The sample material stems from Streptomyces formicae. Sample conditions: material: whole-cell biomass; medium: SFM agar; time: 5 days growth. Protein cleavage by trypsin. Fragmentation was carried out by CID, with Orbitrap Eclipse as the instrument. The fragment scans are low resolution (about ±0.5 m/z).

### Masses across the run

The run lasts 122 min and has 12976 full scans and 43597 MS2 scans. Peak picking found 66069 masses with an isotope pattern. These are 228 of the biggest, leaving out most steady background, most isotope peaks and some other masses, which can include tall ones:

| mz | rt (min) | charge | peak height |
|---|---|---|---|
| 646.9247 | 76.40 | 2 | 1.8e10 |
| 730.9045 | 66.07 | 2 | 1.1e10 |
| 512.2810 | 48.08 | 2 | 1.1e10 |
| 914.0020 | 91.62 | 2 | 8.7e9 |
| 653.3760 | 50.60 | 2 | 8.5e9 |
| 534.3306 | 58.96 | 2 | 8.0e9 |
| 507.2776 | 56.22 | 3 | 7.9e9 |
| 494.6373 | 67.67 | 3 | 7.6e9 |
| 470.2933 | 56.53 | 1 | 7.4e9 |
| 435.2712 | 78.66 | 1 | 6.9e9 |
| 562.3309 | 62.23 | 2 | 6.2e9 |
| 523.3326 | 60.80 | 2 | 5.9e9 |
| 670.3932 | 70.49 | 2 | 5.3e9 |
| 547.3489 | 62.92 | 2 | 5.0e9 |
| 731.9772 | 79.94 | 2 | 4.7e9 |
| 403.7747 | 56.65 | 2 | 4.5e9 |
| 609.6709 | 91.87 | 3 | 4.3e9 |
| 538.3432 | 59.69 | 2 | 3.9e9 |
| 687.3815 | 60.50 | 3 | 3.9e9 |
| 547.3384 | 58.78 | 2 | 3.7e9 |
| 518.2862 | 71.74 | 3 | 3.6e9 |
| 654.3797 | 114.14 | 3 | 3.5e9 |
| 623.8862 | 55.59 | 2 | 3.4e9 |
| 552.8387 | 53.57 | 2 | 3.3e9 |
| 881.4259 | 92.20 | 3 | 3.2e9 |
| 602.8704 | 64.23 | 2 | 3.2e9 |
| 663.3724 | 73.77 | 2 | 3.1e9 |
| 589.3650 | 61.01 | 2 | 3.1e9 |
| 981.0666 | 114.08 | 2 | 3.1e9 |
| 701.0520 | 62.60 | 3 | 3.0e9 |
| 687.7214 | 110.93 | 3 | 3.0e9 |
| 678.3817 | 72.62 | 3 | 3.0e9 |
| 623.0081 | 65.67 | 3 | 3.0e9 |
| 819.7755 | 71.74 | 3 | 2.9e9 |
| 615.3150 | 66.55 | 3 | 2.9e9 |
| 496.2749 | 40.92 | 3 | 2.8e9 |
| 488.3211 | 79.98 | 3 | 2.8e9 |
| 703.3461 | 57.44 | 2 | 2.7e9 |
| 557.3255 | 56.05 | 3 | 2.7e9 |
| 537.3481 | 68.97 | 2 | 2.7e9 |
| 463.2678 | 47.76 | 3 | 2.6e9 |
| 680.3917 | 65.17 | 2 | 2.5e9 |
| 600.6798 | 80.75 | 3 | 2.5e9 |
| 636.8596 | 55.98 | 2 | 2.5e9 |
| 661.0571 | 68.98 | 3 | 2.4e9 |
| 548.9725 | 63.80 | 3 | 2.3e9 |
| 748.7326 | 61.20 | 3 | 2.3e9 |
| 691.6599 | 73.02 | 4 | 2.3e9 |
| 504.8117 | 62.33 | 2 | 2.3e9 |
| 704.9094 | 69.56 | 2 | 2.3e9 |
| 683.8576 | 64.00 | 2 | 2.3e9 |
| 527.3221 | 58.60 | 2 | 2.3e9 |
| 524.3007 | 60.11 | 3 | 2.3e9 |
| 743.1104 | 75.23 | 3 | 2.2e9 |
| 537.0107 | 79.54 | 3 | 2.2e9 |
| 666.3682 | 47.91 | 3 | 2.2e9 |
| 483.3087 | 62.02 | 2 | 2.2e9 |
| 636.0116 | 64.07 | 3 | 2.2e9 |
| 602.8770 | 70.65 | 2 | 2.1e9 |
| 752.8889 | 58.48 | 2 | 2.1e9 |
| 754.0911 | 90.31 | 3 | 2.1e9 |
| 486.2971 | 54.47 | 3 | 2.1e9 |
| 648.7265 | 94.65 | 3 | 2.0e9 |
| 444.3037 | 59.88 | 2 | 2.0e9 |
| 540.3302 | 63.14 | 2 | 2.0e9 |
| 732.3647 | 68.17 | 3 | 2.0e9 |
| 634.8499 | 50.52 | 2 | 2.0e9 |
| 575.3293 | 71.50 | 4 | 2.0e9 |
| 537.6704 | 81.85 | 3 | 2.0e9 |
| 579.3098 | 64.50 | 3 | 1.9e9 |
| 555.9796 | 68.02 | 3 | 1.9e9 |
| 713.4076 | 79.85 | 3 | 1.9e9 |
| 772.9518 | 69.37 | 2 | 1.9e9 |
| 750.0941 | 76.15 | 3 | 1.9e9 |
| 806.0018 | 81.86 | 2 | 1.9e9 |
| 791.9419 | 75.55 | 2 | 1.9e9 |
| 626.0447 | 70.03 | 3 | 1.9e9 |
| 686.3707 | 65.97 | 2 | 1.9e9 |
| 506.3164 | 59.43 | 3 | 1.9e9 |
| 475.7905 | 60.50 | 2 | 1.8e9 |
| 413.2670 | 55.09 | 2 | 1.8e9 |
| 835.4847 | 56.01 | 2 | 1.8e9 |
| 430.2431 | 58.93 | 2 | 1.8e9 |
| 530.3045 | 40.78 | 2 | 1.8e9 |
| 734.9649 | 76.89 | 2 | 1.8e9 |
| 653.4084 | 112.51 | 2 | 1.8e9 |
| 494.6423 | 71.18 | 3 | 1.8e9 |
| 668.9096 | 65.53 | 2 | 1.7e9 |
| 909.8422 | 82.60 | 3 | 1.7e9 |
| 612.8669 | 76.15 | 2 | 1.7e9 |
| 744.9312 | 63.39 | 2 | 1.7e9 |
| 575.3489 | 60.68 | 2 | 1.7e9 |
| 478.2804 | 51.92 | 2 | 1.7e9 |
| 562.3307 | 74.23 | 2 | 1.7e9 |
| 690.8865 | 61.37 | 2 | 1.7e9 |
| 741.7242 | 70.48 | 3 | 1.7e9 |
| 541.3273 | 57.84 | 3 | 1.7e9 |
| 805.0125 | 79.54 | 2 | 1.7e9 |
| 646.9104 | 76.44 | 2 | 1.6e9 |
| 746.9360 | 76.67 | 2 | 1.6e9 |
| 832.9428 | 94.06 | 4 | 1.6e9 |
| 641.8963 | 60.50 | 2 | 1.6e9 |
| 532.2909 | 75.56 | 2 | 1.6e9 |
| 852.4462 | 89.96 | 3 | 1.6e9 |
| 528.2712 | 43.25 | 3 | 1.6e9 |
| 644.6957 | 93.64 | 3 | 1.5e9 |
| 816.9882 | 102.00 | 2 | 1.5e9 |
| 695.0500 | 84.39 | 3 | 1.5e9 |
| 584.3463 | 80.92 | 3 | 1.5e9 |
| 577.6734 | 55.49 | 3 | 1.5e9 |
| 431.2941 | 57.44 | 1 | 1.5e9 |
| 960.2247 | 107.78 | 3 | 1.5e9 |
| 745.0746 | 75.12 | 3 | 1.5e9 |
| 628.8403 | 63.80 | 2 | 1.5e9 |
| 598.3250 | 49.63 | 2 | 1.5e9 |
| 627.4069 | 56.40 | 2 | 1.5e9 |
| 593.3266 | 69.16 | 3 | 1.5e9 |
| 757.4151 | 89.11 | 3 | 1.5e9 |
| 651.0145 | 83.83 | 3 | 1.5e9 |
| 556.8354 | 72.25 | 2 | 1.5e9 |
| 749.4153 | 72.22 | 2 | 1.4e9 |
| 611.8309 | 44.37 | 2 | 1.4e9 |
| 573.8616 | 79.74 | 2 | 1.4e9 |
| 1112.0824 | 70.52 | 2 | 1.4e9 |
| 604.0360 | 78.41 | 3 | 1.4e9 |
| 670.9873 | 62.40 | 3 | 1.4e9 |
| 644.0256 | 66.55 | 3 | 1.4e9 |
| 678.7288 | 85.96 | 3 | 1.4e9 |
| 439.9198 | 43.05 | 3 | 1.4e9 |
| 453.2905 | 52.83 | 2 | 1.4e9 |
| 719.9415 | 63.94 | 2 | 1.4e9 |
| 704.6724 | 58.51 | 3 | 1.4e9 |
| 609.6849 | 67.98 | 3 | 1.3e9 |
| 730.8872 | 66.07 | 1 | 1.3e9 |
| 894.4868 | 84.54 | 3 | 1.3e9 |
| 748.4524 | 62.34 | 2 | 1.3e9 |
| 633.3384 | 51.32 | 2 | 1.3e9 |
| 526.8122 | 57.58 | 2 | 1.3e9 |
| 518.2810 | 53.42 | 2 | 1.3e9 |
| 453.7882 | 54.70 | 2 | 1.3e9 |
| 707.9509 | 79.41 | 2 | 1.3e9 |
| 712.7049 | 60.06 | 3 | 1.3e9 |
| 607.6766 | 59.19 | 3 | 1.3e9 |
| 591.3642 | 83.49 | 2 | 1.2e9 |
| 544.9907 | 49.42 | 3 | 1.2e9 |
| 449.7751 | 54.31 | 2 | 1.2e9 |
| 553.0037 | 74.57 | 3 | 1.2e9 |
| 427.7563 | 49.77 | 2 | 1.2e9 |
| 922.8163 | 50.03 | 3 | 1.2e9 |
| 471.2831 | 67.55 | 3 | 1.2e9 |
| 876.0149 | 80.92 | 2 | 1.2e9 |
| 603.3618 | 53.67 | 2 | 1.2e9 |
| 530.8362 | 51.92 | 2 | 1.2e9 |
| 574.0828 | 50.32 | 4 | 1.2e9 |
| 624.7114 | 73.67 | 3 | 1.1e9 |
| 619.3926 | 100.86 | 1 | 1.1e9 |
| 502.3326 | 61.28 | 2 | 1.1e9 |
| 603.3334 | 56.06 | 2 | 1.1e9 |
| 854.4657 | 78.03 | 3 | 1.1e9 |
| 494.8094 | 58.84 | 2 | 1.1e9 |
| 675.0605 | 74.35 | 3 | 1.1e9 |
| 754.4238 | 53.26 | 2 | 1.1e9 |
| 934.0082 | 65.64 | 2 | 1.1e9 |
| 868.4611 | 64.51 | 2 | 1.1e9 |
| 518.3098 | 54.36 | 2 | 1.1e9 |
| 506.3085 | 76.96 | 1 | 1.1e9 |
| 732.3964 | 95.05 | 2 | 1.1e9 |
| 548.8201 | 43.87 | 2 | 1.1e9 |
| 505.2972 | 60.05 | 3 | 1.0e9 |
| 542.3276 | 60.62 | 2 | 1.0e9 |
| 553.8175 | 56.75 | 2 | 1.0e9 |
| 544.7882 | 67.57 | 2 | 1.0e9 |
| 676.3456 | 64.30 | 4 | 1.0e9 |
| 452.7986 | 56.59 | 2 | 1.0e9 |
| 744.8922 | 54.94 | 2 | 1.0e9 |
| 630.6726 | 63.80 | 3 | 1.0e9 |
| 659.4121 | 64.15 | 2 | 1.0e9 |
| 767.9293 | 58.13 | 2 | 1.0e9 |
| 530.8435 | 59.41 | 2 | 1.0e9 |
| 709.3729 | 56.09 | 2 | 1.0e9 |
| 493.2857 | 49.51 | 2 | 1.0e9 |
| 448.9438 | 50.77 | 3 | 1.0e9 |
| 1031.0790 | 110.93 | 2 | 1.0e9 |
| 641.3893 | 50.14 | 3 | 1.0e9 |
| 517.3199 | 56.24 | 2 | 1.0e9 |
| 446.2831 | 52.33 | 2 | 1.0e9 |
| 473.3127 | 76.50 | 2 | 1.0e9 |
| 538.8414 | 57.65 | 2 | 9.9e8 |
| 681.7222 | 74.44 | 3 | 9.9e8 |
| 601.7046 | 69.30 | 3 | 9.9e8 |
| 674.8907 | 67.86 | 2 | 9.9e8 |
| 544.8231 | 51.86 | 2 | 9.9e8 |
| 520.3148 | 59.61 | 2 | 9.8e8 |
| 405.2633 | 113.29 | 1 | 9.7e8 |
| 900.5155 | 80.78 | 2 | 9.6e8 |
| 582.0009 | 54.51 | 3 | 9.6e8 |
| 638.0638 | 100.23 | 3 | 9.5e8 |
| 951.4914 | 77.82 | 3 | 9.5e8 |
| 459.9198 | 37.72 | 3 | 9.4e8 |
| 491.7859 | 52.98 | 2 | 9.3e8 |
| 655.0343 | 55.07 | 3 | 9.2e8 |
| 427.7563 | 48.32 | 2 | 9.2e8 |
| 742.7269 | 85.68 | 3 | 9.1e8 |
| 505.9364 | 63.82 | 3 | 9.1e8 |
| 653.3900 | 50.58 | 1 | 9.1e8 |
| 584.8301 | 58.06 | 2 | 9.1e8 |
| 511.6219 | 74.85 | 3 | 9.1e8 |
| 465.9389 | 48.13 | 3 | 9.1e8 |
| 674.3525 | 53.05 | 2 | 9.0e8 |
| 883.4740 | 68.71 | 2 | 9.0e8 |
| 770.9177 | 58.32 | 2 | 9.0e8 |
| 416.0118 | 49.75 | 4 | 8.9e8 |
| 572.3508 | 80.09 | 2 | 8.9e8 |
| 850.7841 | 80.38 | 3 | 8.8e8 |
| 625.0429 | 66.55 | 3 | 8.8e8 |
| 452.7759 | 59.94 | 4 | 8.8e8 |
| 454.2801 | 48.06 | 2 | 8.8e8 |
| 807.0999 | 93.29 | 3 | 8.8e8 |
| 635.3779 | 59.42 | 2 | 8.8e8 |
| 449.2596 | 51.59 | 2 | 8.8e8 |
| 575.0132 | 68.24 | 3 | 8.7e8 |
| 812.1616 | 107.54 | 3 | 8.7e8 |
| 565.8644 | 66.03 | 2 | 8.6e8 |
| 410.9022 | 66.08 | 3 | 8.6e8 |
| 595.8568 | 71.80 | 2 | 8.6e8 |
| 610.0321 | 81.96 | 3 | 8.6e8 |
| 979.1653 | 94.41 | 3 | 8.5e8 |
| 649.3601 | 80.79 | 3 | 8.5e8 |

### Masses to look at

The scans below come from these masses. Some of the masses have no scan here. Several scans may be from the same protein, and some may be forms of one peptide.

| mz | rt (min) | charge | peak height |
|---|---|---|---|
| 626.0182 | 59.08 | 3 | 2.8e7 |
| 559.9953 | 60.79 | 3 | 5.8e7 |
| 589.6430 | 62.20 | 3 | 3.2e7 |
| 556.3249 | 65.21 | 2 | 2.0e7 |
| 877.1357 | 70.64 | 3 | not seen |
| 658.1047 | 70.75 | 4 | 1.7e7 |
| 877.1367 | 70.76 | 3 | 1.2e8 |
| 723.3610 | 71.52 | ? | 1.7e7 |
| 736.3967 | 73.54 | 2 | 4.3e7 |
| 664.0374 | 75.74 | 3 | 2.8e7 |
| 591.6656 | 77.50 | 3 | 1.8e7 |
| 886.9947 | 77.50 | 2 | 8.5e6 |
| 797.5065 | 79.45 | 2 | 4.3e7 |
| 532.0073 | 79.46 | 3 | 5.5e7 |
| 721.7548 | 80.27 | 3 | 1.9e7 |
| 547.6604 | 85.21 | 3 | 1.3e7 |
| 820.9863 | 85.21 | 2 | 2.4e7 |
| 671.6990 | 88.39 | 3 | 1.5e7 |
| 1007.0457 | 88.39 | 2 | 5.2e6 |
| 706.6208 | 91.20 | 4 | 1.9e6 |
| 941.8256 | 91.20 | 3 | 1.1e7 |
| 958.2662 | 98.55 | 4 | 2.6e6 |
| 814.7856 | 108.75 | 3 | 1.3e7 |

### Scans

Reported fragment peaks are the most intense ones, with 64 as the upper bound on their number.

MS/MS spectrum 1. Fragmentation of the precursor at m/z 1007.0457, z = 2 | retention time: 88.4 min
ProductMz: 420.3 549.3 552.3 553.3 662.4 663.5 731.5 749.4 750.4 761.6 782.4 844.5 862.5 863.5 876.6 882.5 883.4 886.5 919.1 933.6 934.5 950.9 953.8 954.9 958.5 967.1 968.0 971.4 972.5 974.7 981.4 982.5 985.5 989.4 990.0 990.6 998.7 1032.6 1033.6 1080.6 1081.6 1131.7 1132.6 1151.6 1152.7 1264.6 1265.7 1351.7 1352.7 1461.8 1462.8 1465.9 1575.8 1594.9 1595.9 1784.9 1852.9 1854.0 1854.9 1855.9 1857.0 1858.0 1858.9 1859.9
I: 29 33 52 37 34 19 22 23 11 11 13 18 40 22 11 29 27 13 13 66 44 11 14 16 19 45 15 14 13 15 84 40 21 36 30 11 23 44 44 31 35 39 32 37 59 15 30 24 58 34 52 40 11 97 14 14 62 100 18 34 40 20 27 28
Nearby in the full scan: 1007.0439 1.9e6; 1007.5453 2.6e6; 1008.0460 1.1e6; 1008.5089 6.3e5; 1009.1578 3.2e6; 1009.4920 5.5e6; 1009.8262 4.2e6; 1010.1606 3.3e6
Shortlist:
- (+304.21)-DELSLAVVTNDIYTR - 99%
Peaks accounted for:
552.3: y4
882.5: y7
981.4: y8
1080.6: y9
1151.6: y10
1264.6: y11
1351.7: y12
420.3: b1
549.3: b2
662.4: b3
749.4: b4
862.5: b5
933.6: b6
1032.6: b7
1131.7: b8
1461.8: b11
1575.8: y14-18
731.5: b4-18
844.5: b5-18
663.5: b3 iso1
750.4: b4 iso1
863.5: b5 iso1
934.5: b6 iso1
982.5: y8 iso1
1132.6: b8 iso1

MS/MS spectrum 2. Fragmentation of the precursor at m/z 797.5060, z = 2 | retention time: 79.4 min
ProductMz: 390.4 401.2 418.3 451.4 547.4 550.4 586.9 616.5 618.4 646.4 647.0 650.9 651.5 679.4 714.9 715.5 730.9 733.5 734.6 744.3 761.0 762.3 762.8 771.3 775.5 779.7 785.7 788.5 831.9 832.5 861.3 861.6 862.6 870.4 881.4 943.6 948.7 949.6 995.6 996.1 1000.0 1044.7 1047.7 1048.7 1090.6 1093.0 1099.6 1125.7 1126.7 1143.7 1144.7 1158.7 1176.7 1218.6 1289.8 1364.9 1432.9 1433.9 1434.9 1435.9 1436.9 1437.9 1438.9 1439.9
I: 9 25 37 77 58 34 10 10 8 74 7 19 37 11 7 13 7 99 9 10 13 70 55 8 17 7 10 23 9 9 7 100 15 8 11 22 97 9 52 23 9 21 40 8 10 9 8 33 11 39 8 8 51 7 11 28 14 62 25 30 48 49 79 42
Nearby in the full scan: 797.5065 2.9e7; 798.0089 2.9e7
Shortlist:
- (+304.21)-LEVSPLTVK(+304.21) - 99%
Peaks accounted for:
451.4: y1
550.4: y2
651.5: y3
861.6: y5
948.7: y6
1047.7: y7
1176.7: y8
418.3: b1
547.4: b2
646.4: b3
733.5: b4
943.6: b6
1044.7: b7
1143.7: b8
1158.7: y8-18
715.5: b4-18
1125.7: b8-18
390.4: a1
618.4: a3
788.5: prec-18(2+)
734.6: b4 iso1
862.6: y5 iso1
949.6: y6 iso1
1048.7: y7 iso1
1126.7: b8-18 iso1
1144.7: b8 iso1

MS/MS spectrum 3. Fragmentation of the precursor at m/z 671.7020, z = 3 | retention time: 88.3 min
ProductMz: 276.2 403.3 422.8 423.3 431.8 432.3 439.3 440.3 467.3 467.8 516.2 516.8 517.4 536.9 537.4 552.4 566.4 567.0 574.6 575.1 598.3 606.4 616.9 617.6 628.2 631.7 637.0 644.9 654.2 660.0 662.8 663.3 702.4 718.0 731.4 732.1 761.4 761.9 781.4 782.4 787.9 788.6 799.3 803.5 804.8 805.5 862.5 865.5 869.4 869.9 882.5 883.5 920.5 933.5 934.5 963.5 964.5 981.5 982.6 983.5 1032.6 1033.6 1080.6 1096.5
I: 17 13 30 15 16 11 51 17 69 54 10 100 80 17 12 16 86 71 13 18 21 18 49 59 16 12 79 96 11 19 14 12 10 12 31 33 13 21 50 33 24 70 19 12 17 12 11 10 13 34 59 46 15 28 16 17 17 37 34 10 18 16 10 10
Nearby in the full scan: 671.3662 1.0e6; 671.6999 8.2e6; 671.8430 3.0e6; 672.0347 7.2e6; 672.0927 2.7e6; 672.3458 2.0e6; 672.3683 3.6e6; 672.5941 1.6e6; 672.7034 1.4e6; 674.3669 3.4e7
The same neutral mass as scan 1, in a different charge state and at about the same time. Shared peaks include that scan's b5, b6, b7, y4, y7, y8 and y9.
Shortlist:
- (+304.21)-DELSLAVVTNDIYTR - 99%
Peaks accounted for:
276.2: y2
439.3: y3
552.4: y4
781.4: y6
882.5: y7
981.5: y8
1080.6: y9
862.5: b5
933.5: b6
1032.6: b7
516.8: b7(2+)
566.4: b8(2+)
616.9: b9(2+)
787.9: b12(2+)
869.9: b13(2+)
865.5: y7-17
963.5: y8-18
964.5: y8-17
731.4: b11(2+) or b4-18
440.3: y3 iso1
934.5: b6 iso1

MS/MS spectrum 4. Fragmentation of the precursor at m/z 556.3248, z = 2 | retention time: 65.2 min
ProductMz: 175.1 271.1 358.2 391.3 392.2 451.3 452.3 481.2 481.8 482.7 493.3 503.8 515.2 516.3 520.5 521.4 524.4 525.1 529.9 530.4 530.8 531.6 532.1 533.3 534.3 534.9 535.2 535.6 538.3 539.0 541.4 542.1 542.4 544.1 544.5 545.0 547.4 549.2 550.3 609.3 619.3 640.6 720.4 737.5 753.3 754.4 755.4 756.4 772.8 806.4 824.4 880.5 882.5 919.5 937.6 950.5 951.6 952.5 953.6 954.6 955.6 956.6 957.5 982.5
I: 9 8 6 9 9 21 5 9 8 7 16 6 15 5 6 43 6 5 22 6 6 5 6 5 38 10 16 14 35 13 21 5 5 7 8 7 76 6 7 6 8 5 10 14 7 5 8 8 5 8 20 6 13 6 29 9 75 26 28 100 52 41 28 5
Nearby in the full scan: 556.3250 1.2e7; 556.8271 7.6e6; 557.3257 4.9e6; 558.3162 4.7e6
Shortlist:
- (+304.21)-STPFSLR - 95%
Peaks accounted for:
175.1: y1
720.4: y6
493.3: b2
737.5: b4
824.4: b5
937.6: b6
271.1: y2-17
358.2: y3-17
806.4: b5-18
919.5: b6-18
547.4: prec-18(2+)

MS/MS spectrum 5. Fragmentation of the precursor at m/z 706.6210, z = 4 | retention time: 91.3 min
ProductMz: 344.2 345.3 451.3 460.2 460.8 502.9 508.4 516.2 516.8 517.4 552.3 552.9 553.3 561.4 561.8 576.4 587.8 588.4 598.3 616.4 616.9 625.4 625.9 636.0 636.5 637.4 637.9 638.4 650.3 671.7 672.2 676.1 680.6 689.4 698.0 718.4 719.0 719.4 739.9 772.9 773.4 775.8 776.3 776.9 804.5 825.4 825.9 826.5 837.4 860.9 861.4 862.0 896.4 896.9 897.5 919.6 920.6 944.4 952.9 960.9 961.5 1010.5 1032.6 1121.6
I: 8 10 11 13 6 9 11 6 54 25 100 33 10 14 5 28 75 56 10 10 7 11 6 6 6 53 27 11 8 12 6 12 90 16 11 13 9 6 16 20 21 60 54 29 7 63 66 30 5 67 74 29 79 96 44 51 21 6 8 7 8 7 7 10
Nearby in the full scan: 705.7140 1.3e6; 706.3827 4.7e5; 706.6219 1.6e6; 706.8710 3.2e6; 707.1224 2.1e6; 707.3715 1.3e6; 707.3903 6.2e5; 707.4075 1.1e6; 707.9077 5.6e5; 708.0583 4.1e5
Shortlist:
- (+304.21)-SIALDDIAAVDWQPAGGLEN(+0.98)GHLR - 85%
- other - 15%
Peaks accounted for:
1121.6: y11
561.4: y11(2+)
625.4: y12(2+)
718.4: y13(2+)
775.8: y14(2+)
825.4: y15(2+)
861.4: y16(2+)
896.9: y17(2+)
598.3: y17(3+)
952.9: y18(2+)
636.0: y18(3+)
1010.5: y19(2+)
576.4: b3
689.4: b4
804.5: b5
919.6: b6
1032.6: b7
616.4: y12-18(2+)
920.6: b6 iso1

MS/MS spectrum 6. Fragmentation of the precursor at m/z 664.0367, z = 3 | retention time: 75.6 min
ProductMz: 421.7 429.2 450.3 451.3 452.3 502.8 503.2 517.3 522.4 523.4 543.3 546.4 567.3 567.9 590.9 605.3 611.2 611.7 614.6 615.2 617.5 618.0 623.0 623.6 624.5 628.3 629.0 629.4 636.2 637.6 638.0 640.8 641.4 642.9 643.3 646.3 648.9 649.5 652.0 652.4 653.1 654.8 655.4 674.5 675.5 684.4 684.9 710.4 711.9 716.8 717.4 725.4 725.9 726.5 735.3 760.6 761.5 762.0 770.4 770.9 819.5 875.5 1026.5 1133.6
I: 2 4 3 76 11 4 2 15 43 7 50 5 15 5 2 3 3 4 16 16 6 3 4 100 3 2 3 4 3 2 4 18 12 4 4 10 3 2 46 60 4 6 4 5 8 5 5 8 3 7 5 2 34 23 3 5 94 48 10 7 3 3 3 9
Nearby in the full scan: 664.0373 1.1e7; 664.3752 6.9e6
Shortlist:
- (+304.21)-AGILTDEEFSTAK(+304.21) - 99%
Peaks accounted for:
451.3: y1
522.4: y2
623.6: y3
710.4: y4
546.4: b3
760.6: b5
875.5: b6
502.8: b7(2+)
1133.6: b8
567.3: b8(2+)
640.8: b9(2+)
684.4: b10(2+)
770.4: b12(2+)
675.5: b10-18(2+)
725.9: b11-18(2+)
761.5: b12-18(2+)
452.3: y1 iso1
523.4: y2 iso1
624.5: y3 iso1

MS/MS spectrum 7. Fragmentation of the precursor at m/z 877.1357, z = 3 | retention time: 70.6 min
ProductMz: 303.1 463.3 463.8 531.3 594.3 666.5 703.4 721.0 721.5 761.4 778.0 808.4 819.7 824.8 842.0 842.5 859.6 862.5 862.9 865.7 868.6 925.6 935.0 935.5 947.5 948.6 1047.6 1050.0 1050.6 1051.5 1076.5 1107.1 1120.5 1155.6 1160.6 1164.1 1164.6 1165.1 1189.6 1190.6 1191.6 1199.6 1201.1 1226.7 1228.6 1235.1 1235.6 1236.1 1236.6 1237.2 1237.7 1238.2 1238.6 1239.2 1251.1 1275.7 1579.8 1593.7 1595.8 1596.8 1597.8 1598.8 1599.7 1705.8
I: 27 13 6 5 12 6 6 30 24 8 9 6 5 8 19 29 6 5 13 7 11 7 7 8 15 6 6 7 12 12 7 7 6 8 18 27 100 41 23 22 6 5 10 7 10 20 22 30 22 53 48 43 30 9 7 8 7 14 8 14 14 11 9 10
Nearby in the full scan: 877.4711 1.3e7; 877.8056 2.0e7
Shortlist:
- (+304.21)-STK(+304.21)PTTTDLEWTELDQR - 99%
Peaks accounted for:
303.1: y2
531.3: y4
761.4: y6
947.5: y7
1076.5: y8
1189.6: y9
703.4: y11(2+)
925.6: b3
463.3: b3(2+)
721.0: b8(2+)
842.0: b10(2+)
935.0: b11(2+)
1050.0: b13(2+)
1164.6: b15(2+)
1228.6: b16(2+)
948.6: y7 iso1
1190.6: y9 iso1

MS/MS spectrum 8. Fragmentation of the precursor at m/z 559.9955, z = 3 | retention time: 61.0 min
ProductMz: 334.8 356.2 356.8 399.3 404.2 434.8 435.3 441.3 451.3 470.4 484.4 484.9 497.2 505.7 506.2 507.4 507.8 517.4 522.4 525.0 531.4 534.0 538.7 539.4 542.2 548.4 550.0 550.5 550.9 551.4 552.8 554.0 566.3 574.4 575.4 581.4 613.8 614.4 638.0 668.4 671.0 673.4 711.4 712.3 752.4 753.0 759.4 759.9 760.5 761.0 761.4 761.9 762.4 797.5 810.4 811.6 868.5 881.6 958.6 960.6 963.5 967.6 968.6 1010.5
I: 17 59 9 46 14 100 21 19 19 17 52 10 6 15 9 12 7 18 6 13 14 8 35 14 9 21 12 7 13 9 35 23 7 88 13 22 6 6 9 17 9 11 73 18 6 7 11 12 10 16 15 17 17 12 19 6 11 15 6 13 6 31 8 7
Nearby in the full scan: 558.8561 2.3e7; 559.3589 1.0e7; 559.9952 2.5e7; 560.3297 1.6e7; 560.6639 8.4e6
Shortlist:
- (+304.21)-LLHEAVHGIAASR - 99%
Peaks accounted for:
404.2: y4
517.4: y5
711.4: y7
356.2: y7(2+)
810.4: y8
881.6: y9
441.3: y9(2+)
1010.5: y10
505.7: y10(2+)
531.4: b2
668.4: b3
334.8: b3(2+)
797.5: b4
399.3: b4(2+)
868.5: b5
434.8: b5(2+)
967.6: b6
484.4: b6(2+)
552.8: b7(2+)
581.4: b8(2+)
638.0: b9(2+)
673.4: b10(2+)
752.4: b12(2+)
574.4: y6 or y11(2+)
712.3: y7 iso1
811.6: y8 iso1
968.6: b6 iso1

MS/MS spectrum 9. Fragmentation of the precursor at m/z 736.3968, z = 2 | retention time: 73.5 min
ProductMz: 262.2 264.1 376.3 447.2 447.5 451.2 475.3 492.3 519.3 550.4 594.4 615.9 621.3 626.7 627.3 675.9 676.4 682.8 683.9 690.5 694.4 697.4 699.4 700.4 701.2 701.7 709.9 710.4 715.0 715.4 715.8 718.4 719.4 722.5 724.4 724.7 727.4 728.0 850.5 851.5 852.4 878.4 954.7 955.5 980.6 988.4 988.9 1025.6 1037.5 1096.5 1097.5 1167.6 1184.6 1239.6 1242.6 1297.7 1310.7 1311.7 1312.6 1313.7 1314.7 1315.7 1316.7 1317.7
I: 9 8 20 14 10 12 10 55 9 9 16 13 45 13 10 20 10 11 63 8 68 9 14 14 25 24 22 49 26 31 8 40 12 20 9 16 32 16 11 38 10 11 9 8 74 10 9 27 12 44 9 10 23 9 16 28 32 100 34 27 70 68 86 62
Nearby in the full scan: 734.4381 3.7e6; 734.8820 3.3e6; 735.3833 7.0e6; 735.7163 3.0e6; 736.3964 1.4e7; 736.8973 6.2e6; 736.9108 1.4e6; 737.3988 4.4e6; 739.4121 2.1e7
Shortlist:
- (+304.21)-AAFQEEGFLR - 99%
Peaks accounted for:
492.3: y4
621.3: y5
878.4: y7
1025.6: y8
1096.5: y9
376.3: b1
447.2: b2
594.4: b3
722.5: b4
851.5: b5
980.6: b6
1037.5: b7
1184.6: b8
1297.7: b9
475.3: y4-17
1167.6: b8-17
694.4: a4
727.4: prec-18(2+)
852.4: b5 iso1
1097.5: y9 iso1

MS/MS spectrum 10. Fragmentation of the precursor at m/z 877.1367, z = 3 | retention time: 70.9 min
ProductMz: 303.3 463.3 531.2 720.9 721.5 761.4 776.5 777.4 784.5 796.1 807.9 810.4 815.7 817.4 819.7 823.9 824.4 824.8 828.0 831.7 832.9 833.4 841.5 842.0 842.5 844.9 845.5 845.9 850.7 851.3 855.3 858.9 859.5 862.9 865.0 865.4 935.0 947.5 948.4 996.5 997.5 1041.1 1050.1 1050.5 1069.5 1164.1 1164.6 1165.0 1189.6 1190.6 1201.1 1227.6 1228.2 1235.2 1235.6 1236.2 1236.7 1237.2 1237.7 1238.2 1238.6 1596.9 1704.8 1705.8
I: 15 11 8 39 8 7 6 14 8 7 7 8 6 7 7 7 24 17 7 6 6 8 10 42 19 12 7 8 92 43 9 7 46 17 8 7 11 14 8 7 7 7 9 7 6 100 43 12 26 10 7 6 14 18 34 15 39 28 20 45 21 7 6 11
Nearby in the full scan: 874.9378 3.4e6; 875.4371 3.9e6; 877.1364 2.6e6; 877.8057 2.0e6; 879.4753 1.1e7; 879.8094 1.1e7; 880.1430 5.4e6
The same precursor as scan 7 and at about the same time. Recurring here: that scan's b13(2+), b15(2+), b16(2+), y2, y4, y6, y7 and y9.
Shortlist:
- (+304.21)-STK(+304.21)PTTTDLEWTELDQR - 99%
Peaks accounted for:
303.3: y2
531.2: y4
761.4: y6
947.5: y7
1189.6: y9
1704.8: y14
1069.5: y15(2+)
463.3: b3(2+)
720.9: b8(2+)
777.4: b9(2+)
842.0: b10(2+)
935.0: b11(2+)
1050.1: b13(2+)
1164.1: b15(2+)
1228.2: b16(2+)
832.9: b10-18(2+)
1041.1: b13-18(2+)
948.4: y7 iso1
1190.6: y9 iso1

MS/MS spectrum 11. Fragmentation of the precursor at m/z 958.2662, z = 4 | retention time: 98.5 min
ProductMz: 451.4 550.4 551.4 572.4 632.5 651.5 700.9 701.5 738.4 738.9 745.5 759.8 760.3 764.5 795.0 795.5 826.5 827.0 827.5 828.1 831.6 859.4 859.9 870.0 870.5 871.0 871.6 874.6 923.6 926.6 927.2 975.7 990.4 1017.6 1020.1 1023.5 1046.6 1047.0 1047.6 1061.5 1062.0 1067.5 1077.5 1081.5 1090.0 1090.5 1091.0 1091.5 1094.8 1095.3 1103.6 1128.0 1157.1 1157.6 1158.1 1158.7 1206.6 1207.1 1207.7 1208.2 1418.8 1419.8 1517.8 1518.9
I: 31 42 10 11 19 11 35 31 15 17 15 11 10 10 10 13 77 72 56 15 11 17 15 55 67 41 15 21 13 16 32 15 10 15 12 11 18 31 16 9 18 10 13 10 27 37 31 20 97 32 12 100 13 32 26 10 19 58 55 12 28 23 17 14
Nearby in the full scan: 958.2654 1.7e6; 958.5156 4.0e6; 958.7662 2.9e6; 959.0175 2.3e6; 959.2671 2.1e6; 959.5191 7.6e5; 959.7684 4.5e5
Shortlist:
- (+304.21)-DIVLETGADTVVC(+57.02)DGELSPGQLIHLEDVVK(+304.21) - 99%
Peaks accounted for:
451.4: y1
550.4: y2
764.5: y4
572.4: y7(2+)
826.5: y12(2+)
870.0: y13(2+)
926.6: y14(2+)
1077.5: y17(2+)
1157.6: y18(2+)
1207.1: y19(2+)
632.5: b3
745.5: b4
874.6: b5
975.7: b6
1103.6: b8
1418.8: b11
1517.8: b12
1047.0: b17(2+)
1090.5: b18(2+)
1158.1: b20-18(2+)
551.4: y2 iso1
1419.8: b11 iso1
1518.9: b12 iso1

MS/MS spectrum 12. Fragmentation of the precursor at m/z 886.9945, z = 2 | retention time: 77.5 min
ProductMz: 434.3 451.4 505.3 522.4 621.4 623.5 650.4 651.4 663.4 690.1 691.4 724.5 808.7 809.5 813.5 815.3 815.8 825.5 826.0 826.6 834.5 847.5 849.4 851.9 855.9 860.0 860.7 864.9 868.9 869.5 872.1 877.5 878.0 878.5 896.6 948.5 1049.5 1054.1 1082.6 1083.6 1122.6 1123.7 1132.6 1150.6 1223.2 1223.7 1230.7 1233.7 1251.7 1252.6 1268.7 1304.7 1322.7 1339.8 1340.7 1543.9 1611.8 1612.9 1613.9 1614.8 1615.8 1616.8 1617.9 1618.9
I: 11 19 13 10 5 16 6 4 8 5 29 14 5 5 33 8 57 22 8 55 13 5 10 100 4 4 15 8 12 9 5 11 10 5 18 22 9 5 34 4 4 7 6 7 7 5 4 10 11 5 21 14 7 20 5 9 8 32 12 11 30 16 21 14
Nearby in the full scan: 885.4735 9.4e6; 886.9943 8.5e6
Shortlist:
- (+304.21)-EAWWATTTAK(+304.21) - 99%
Peaks accounted for:
451.4: y1
522.4: y2
623.5: y3
724.5: y4
825.5: y5
896.6: y6
1082.6: y7
1268.7: y8
1339.8: y9
434.3: b1
505.3: b2
691.4: b3
877.5: b4
948.5: b5
1049.5: b6
1150.6: b7
1251.7: b8
1132.6: b7-18
1233.7: b8-18
1304.7: b9-18
663.4: a3
849.4: a4
1122.6: a7
1223.7: a8
878.0: prec-18(2+)
1083.6: y7 iso1
1252.6: b8 iso1
1340.7: y9 iso1

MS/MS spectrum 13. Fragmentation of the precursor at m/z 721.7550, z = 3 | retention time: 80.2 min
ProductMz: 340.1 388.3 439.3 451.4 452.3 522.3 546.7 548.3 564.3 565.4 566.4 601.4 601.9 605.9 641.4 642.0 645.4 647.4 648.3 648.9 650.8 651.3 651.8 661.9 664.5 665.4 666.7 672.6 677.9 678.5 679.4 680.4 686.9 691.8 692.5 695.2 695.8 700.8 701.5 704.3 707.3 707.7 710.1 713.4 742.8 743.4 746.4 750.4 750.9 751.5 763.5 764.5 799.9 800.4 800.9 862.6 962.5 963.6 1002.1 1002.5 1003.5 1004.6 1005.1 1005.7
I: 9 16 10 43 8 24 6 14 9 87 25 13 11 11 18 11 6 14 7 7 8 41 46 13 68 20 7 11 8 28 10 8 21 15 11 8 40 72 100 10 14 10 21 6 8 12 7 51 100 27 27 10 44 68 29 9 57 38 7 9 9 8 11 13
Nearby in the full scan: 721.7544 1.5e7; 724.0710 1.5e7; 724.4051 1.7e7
Shortlist:
- (+304.21)-DVGATDVPEIVVVNK(+304.21) - 99%
Peaks accounted for:
451.4: y1
565.4: y2
664.5: y3
763.5: y4
862.6: y5
601.4: y8(2+)
647.4: b4
962.5: b7
651.8: b10(2+)
700.8: b11(2+)
750.9: b12(2+)
800.4: b13(2+)
746.4: y4-17
548.3: a3 or y2-17
452.3: y1 iso1
566.4: y2 iso1
648.3: b4 iso1
665.4: y3 iso1
764.5: y4 iso1
963.6: b7 iso1

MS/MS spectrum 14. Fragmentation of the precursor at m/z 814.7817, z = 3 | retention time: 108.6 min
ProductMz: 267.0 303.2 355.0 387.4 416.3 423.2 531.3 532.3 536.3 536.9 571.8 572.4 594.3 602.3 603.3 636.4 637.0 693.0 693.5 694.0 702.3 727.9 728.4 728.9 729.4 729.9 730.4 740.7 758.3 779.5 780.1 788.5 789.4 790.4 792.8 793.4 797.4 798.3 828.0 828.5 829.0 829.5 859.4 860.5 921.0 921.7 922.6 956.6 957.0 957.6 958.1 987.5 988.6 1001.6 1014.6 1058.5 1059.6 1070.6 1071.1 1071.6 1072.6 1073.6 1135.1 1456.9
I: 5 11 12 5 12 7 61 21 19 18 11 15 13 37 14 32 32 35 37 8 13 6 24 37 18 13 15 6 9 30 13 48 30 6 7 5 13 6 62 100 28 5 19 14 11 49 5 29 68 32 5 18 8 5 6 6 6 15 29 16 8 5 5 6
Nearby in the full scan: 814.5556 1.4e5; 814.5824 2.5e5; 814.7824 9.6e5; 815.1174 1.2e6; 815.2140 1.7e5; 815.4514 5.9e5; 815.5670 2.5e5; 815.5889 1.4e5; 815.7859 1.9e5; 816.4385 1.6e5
Shortlist:
- (+304.21)-STTPPVLAAELAQAWADIQR - 99%
Peaks accounted for:
303.2: y2
416.3: y3
531.3: y4
602.3: y5
859.4: y7
987.5: y8
1058.5: y9
594.3: b3
1071.6: b8
571.8: b9(2+)
636.4: b10(2+)
693.0: b11(2+)
728.4: b12(2+)
921.0: b15(2+)
956.6: b16(2+)
1070.6: b18(2+)
788.5: b5 or y6
828.0: y15(2+) or b14(2+)
532.3: y4 iso1
603.3: y5 iso1
988.6: y8 iso1
1072.6: b8 iso1

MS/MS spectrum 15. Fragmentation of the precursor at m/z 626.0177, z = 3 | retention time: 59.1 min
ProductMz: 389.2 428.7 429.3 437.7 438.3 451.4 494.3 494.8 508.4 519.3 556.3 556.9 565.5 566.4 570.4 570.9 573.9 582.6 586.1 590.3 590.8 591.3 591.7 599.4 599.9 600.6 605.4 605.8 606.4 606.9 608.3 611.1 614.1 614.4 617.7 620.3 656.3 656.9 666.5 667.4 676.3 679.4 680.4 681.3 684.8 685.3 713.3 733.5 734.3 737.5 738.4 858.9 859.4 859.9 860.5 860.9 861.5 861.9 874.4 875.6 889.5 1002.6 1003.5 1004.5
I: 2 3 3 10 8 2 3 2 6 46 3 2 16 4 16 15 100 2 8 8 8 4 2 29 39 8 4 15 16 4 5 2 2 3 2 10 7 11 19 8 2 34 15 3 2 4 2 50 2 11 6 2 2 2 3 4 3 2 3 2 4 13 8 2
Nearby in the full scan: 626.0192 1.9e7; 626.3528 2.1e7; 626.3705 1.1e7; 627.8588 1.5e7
Shortlist:
- (+304.21)-DGSDPLLHATGGK(+304.21) - 99%
Peaks accounted for:
451.4: y1
508.4: y2
565.5: y3
666.5: y4
737.5: y5
874.4: y6
437.7: y6(2+)
494.3: y7(2+)
599.4: y9(2+)
679.4: b4
889.5: b6
1002.6: b7
570.4: b8(2+)
605.8: b9(2+)
620.3: prec-18(3+)
566.4: y3 iso1
667.4: y4 iso1
680.4: b4 iso1
738.4: y5 iso1
875.6: y6 iso1
1003.5: b7 iso1

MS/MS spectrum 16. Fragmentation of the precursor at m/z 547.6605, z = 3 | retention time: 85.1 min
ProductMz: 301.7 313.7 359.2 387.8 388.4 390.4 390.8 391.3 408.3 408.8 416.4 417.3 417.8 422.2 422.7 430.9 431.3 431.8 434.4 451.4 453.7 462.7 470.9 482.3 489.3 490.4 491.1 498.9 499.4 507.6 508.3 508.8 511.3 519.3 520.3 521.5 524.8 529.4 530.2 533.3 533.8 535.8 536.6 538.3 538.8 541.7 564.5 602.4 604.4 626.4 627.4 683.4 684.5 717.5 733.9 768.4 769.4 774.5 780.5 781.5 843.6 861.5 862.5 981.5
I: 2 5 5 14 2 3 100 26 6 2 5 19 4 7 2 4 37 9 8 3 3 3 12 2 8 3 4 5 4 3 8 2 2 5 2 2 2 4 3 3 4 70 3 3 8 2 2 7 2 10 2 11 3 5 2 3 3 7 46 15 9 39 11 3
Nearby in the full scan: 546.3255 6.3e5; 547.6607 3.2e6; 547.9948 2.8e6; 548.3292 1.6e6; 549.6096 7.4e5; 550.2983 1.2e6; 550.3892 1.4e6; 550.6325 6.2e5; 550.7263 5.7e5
Shortlist:
- (+304.21)-ALLDGSPGPLGALR - 99%
Peaks accounted for:
359.2: y3
416.4: y4
529.4: y5
626.4: y6
683.4: y7
780.5: y8
390.8: y8(2+)
434.4: y9(2+)
489.3: b2
602.4: b3
717.5: b4
774.5: b5
387.8: b5(2+)
861.5: b6
431.3: b6(2+)
508.3: b8(2+)
843.6: b6-18
470.9: b7-18(2+)
490.4: b2 iso1
627.4: y6 iso1
684.5: y7 iso1
781.5: y8 iso1
862.5: b6 iso1

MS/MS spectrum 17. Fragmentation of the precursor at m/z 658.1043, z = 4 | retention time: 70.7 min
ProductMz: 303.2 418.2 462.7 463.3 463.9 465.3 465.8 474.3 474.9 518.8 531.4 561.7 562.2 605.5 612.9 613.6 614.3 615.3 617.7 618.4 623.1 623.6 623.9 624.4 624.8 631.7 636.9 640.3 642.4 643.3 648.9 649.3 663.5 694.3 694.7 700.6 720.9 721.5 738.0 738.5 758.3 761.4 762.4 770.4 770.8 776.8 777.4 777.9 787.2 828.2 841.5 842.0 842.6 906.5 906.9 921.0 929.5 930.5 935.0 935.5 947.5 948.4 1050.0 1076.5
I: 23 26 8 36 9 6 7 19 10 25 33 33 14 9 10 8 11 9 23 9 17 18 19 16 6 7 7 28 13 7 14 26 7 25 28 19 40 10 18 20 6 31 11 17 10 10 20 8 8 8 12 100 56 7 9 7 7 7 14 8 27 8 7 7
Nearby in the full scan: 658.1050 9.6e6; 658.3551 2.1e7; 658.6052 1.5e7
Same neutral mass as scan 10, in a different charge state and at about the same time. Recurring here: that scan's b9(2+), b10(2+), b11(2+), b13(2+), y2, y4, y6 and y7.
Shortlist:
- (+304.21)-STK(+304.21)PTTTDLEWTELDQR - 99%
Peaks accounted for:
303.2: y2
418.2: y3
531.4: y4
761.4: y6
947.5: y7
474.3: y7(2+)
1076.5: y8
463.3: b3(2+)
612.9: b6(2+)
663.5: b7(2+)
720.9: b8(2+)
777.4: b9(2+)
842.0: b10(2+)
935.0: b11(2+)
1050.0: b13(2+)
929.5: y7-18
465.3: a2
762.4: y6 iso1
948.4: y7 iso1

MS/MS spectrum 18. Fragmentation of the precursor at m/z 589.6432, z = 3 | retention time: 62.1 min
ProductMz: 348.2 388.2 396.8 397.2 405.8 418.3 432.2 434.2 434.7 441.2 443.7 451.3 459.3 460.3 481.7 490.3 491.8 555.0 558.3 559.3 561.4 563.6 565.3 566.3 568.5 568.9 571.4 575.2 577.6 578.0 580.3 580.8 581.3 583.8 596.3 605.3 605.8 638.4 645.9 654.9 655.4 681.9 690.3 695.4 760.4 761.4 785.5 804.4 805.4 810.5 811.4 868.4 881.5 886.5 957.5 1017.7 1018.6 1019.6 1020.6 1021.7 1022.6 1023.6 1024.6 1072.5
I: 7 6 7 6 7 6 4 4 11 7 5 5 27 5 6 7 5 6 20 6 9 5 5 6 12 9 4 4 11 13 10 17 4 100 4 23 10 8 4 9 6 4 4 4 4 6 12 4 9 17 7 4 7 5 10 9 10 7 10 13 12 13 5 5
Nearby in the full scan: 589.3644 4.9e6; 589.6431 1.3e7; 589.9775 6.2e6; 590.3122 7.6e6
Shortlist:
- (+304.21)-EFGFTADHVAAAAR - 99%
Peaks accounted for:
388.2: y4
459.3: y5
558.3: y6
695.4: y7
348.2: y7(2+)
810.5: y8
405.8: y8(2+)
881.5: y9
491.8: y10(2+)
565.3: y11(2+)
434.2: b1
638.4: b3
785.5: b4
886.5: b5
957.5: b6
1072.5: b7
605.3: b8(2+)
654.9: b9(2+)
690.3: b10(2+)
761.4: b12(2+)
583.8: prec-18(3+)
460.3: y5 iso1
559.3: y6 iso1
811.4: y8 iso1

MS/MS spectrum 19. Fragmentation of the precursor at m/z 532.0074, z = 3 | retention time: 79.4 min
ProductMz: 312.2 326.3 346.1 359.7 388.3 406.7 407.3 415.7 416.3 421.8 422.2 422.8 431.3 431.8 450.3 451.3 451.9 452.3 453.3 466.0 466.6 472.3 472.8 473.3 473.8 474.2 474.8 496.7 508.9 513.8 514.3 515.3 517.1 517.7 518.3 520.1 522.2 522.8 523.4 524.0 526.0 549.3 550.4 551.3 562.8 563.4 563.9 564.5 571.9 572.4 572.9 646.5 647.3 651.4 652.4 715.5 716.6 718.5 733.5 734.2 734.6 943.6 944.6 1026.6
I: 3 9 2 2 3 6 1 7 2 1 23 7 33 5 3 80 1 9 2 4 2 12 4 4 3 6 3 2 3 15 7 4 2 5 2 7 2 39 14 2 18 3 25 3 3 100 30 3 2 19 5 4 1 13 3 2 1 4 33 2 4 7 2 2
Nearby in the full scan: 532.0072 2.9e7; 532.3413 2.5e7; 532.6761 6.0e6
Same neutral mass as scan 2, in a different charge state and at about the same time. Recurring here: that scan's b3, b4, b6, y1, y2 and y3.
Shortlist:
- (+304.21)-LEVSPLTVK(+304.21) - 99%
Peaks accounted for:
451.3: y1
550.4: y2
651.4: y3
326.3: y3(2+)
431.3: y5(2+)
474.8: y6(2+)
646.5: b3
733.5: b4
415.7: b5(2+)
943.6: b6
472.3: b6(2+)
522.8: b7(2+)
572.4: b8(2+)
422.2: y5-18(2+)
513.8: b7-18(2+)
563.4: b8-18(2+)
526.0: prec-18(3+)
551.3: y2 iso1
647.3: b3 iso1
652.4: y3 iso1
944.6: b6 iso1

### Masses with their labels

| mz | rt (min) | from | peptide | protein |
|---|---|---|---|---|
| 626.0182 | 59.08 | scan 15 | (+304.21)-DGSDPLLHATGGK(+304.21) | Tat pathway signal sequence domain protein (A0A291Q935) |
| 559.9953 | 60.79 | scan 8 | (+304.21)-LLHEAVHGIAASR | Uncharacterized protein (A0A291QGQ5) |
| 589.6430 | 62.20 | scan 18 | (+304.21)-EFGFTADHVAAAAR | Transketolase (A0A291Q5W8) |
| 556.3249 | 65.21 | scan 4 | (+304.21)-STPFSLR | ATP-binding protein (A0A291QGC5) |
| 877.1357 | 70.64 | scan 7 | (+304.21)-STK(+304.21)PTTTDLEWTELDQR | Transketolase (A0A291Q5W8) |
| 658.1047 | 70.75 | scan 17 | (+304.21)-STK(+304.21)PTTTDLEWTELDQR | Transketolase (A0A291Q5W8) |
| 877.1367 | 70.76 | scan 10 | (+304.21)-STK(+304.21)PTTTDLEWTELDQR | Transketolase (A0A291Q5W8) |
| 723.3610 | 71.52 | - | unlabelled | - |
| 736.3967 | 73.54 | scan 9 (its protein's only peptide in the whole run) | (+304.21)-AAFQEEGFLR | Cytochrome (A0A291QKV5) (rests on one peptide) |
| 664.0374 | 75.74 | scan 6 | (+304.21)-AGILTDEEFSTAK(+304.21) | Tat pathway signal sequence domain protein (A0A291Q935) |
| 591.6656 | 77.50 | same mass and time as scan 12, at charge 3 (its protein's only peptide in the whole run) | (+304.21)-EAWWATTTAK(+304.21) | histidine kinase (A0A291QGU8) (rests on one peptide) |
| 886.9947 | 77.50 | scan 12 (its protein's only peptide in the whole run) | (+304.21)-EAWWATTTAK(+304.21) | histidine kinase (A0A291QGU8) (rests on one peptide) |
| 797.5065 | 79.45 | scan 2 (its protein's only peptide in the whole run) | (+304.21)-LEVSPLTVK(+304.21) | Response regulator transcription factor (A0ABY3WPV3) (rests on one peptide) |
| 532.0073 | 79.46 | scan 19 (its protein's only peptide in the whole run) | (+304.21)-LEVSPLTVK(+304.21) | Response regulator transcription factor (A0ABY3WPV3) (rests on one peptide) |
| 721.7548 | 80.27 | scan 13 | (+304.21)-DVGATDVPEIVVVNK(+304.21) | hflX |
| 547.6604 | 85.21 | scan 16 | (+304.21)-ALLDGSPGPLGALR | ATP-binding protein (A0A291QGC5) |
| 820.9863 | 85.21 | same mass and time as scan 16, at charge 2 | (+304.21)-ALLDGSPGPLGALR | ATP-binding protein (A0A291QGC5) |
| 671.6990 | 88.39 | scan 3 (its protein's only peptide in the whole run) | (+304.21)-DELSLAVVTNDIYTR | ureG (rests on one peptide) |
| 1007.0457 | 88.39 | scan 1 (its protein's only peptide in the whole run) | (+304.21)-DELSLAVVTNDIYTR | ureG (rests on one peptide) |
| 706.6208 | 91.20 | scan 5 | (+304.21)-SIALDDIAAVDWQPAGGLEN(+0.98)GHLR | Tat pathway signal sequence domain protein (A0A291Q935) |
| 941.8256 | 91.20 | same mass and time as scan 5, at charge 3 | (+304.21)-SIALDDIAAVDWQPAGGLEN(+0.98)GHLR | Tat pathway signal sequence domain protein (A0A291Q935) |
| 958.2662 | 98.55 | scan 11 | (+304.21)-DIVLETGADTVVC(+57.02)DGELSPGQLIHLEDVVK(+304.21) | hflX |
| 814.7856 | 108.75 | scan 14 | (+304.21)-STTPPVLAAELAQAWADIQR | Uncharacterized protein (A0A291QGQ5) |

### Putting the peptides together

- Scans 4 and 16: 2 peptides of ATP-binding protein (KY5_5832, A0A291QGC5). These scans cover residues 443-456 and 510-516 of its 721 residues.
- Scans 5, 6 and 15: 3 peptides of Tat pathway signal sequence domain protein (KY5_2926, A0A291Q935). These scans cover residues 65-77, 165-188 and 274-286 of its 293 residues.
- Scans 7, 10, 17 and 18: 2 peptides of Transketolase (KY5_1859, A0A291Q5W8). These scans cover residues 2-18 and 674-687 of its 695 residues.
- Scans 8 and 14: 2 peptides of Uncharacterized protein (KY5_5774, A0A291QGQ5). These scans cover residues 2-21 and 52-64 of its 198 residues.
- Scans 11 and 13: 2 peptides of GTPase HflX (hflX, A0A291QGV2). These scans cover residues 140-169 and 381-395 of its 496 residues.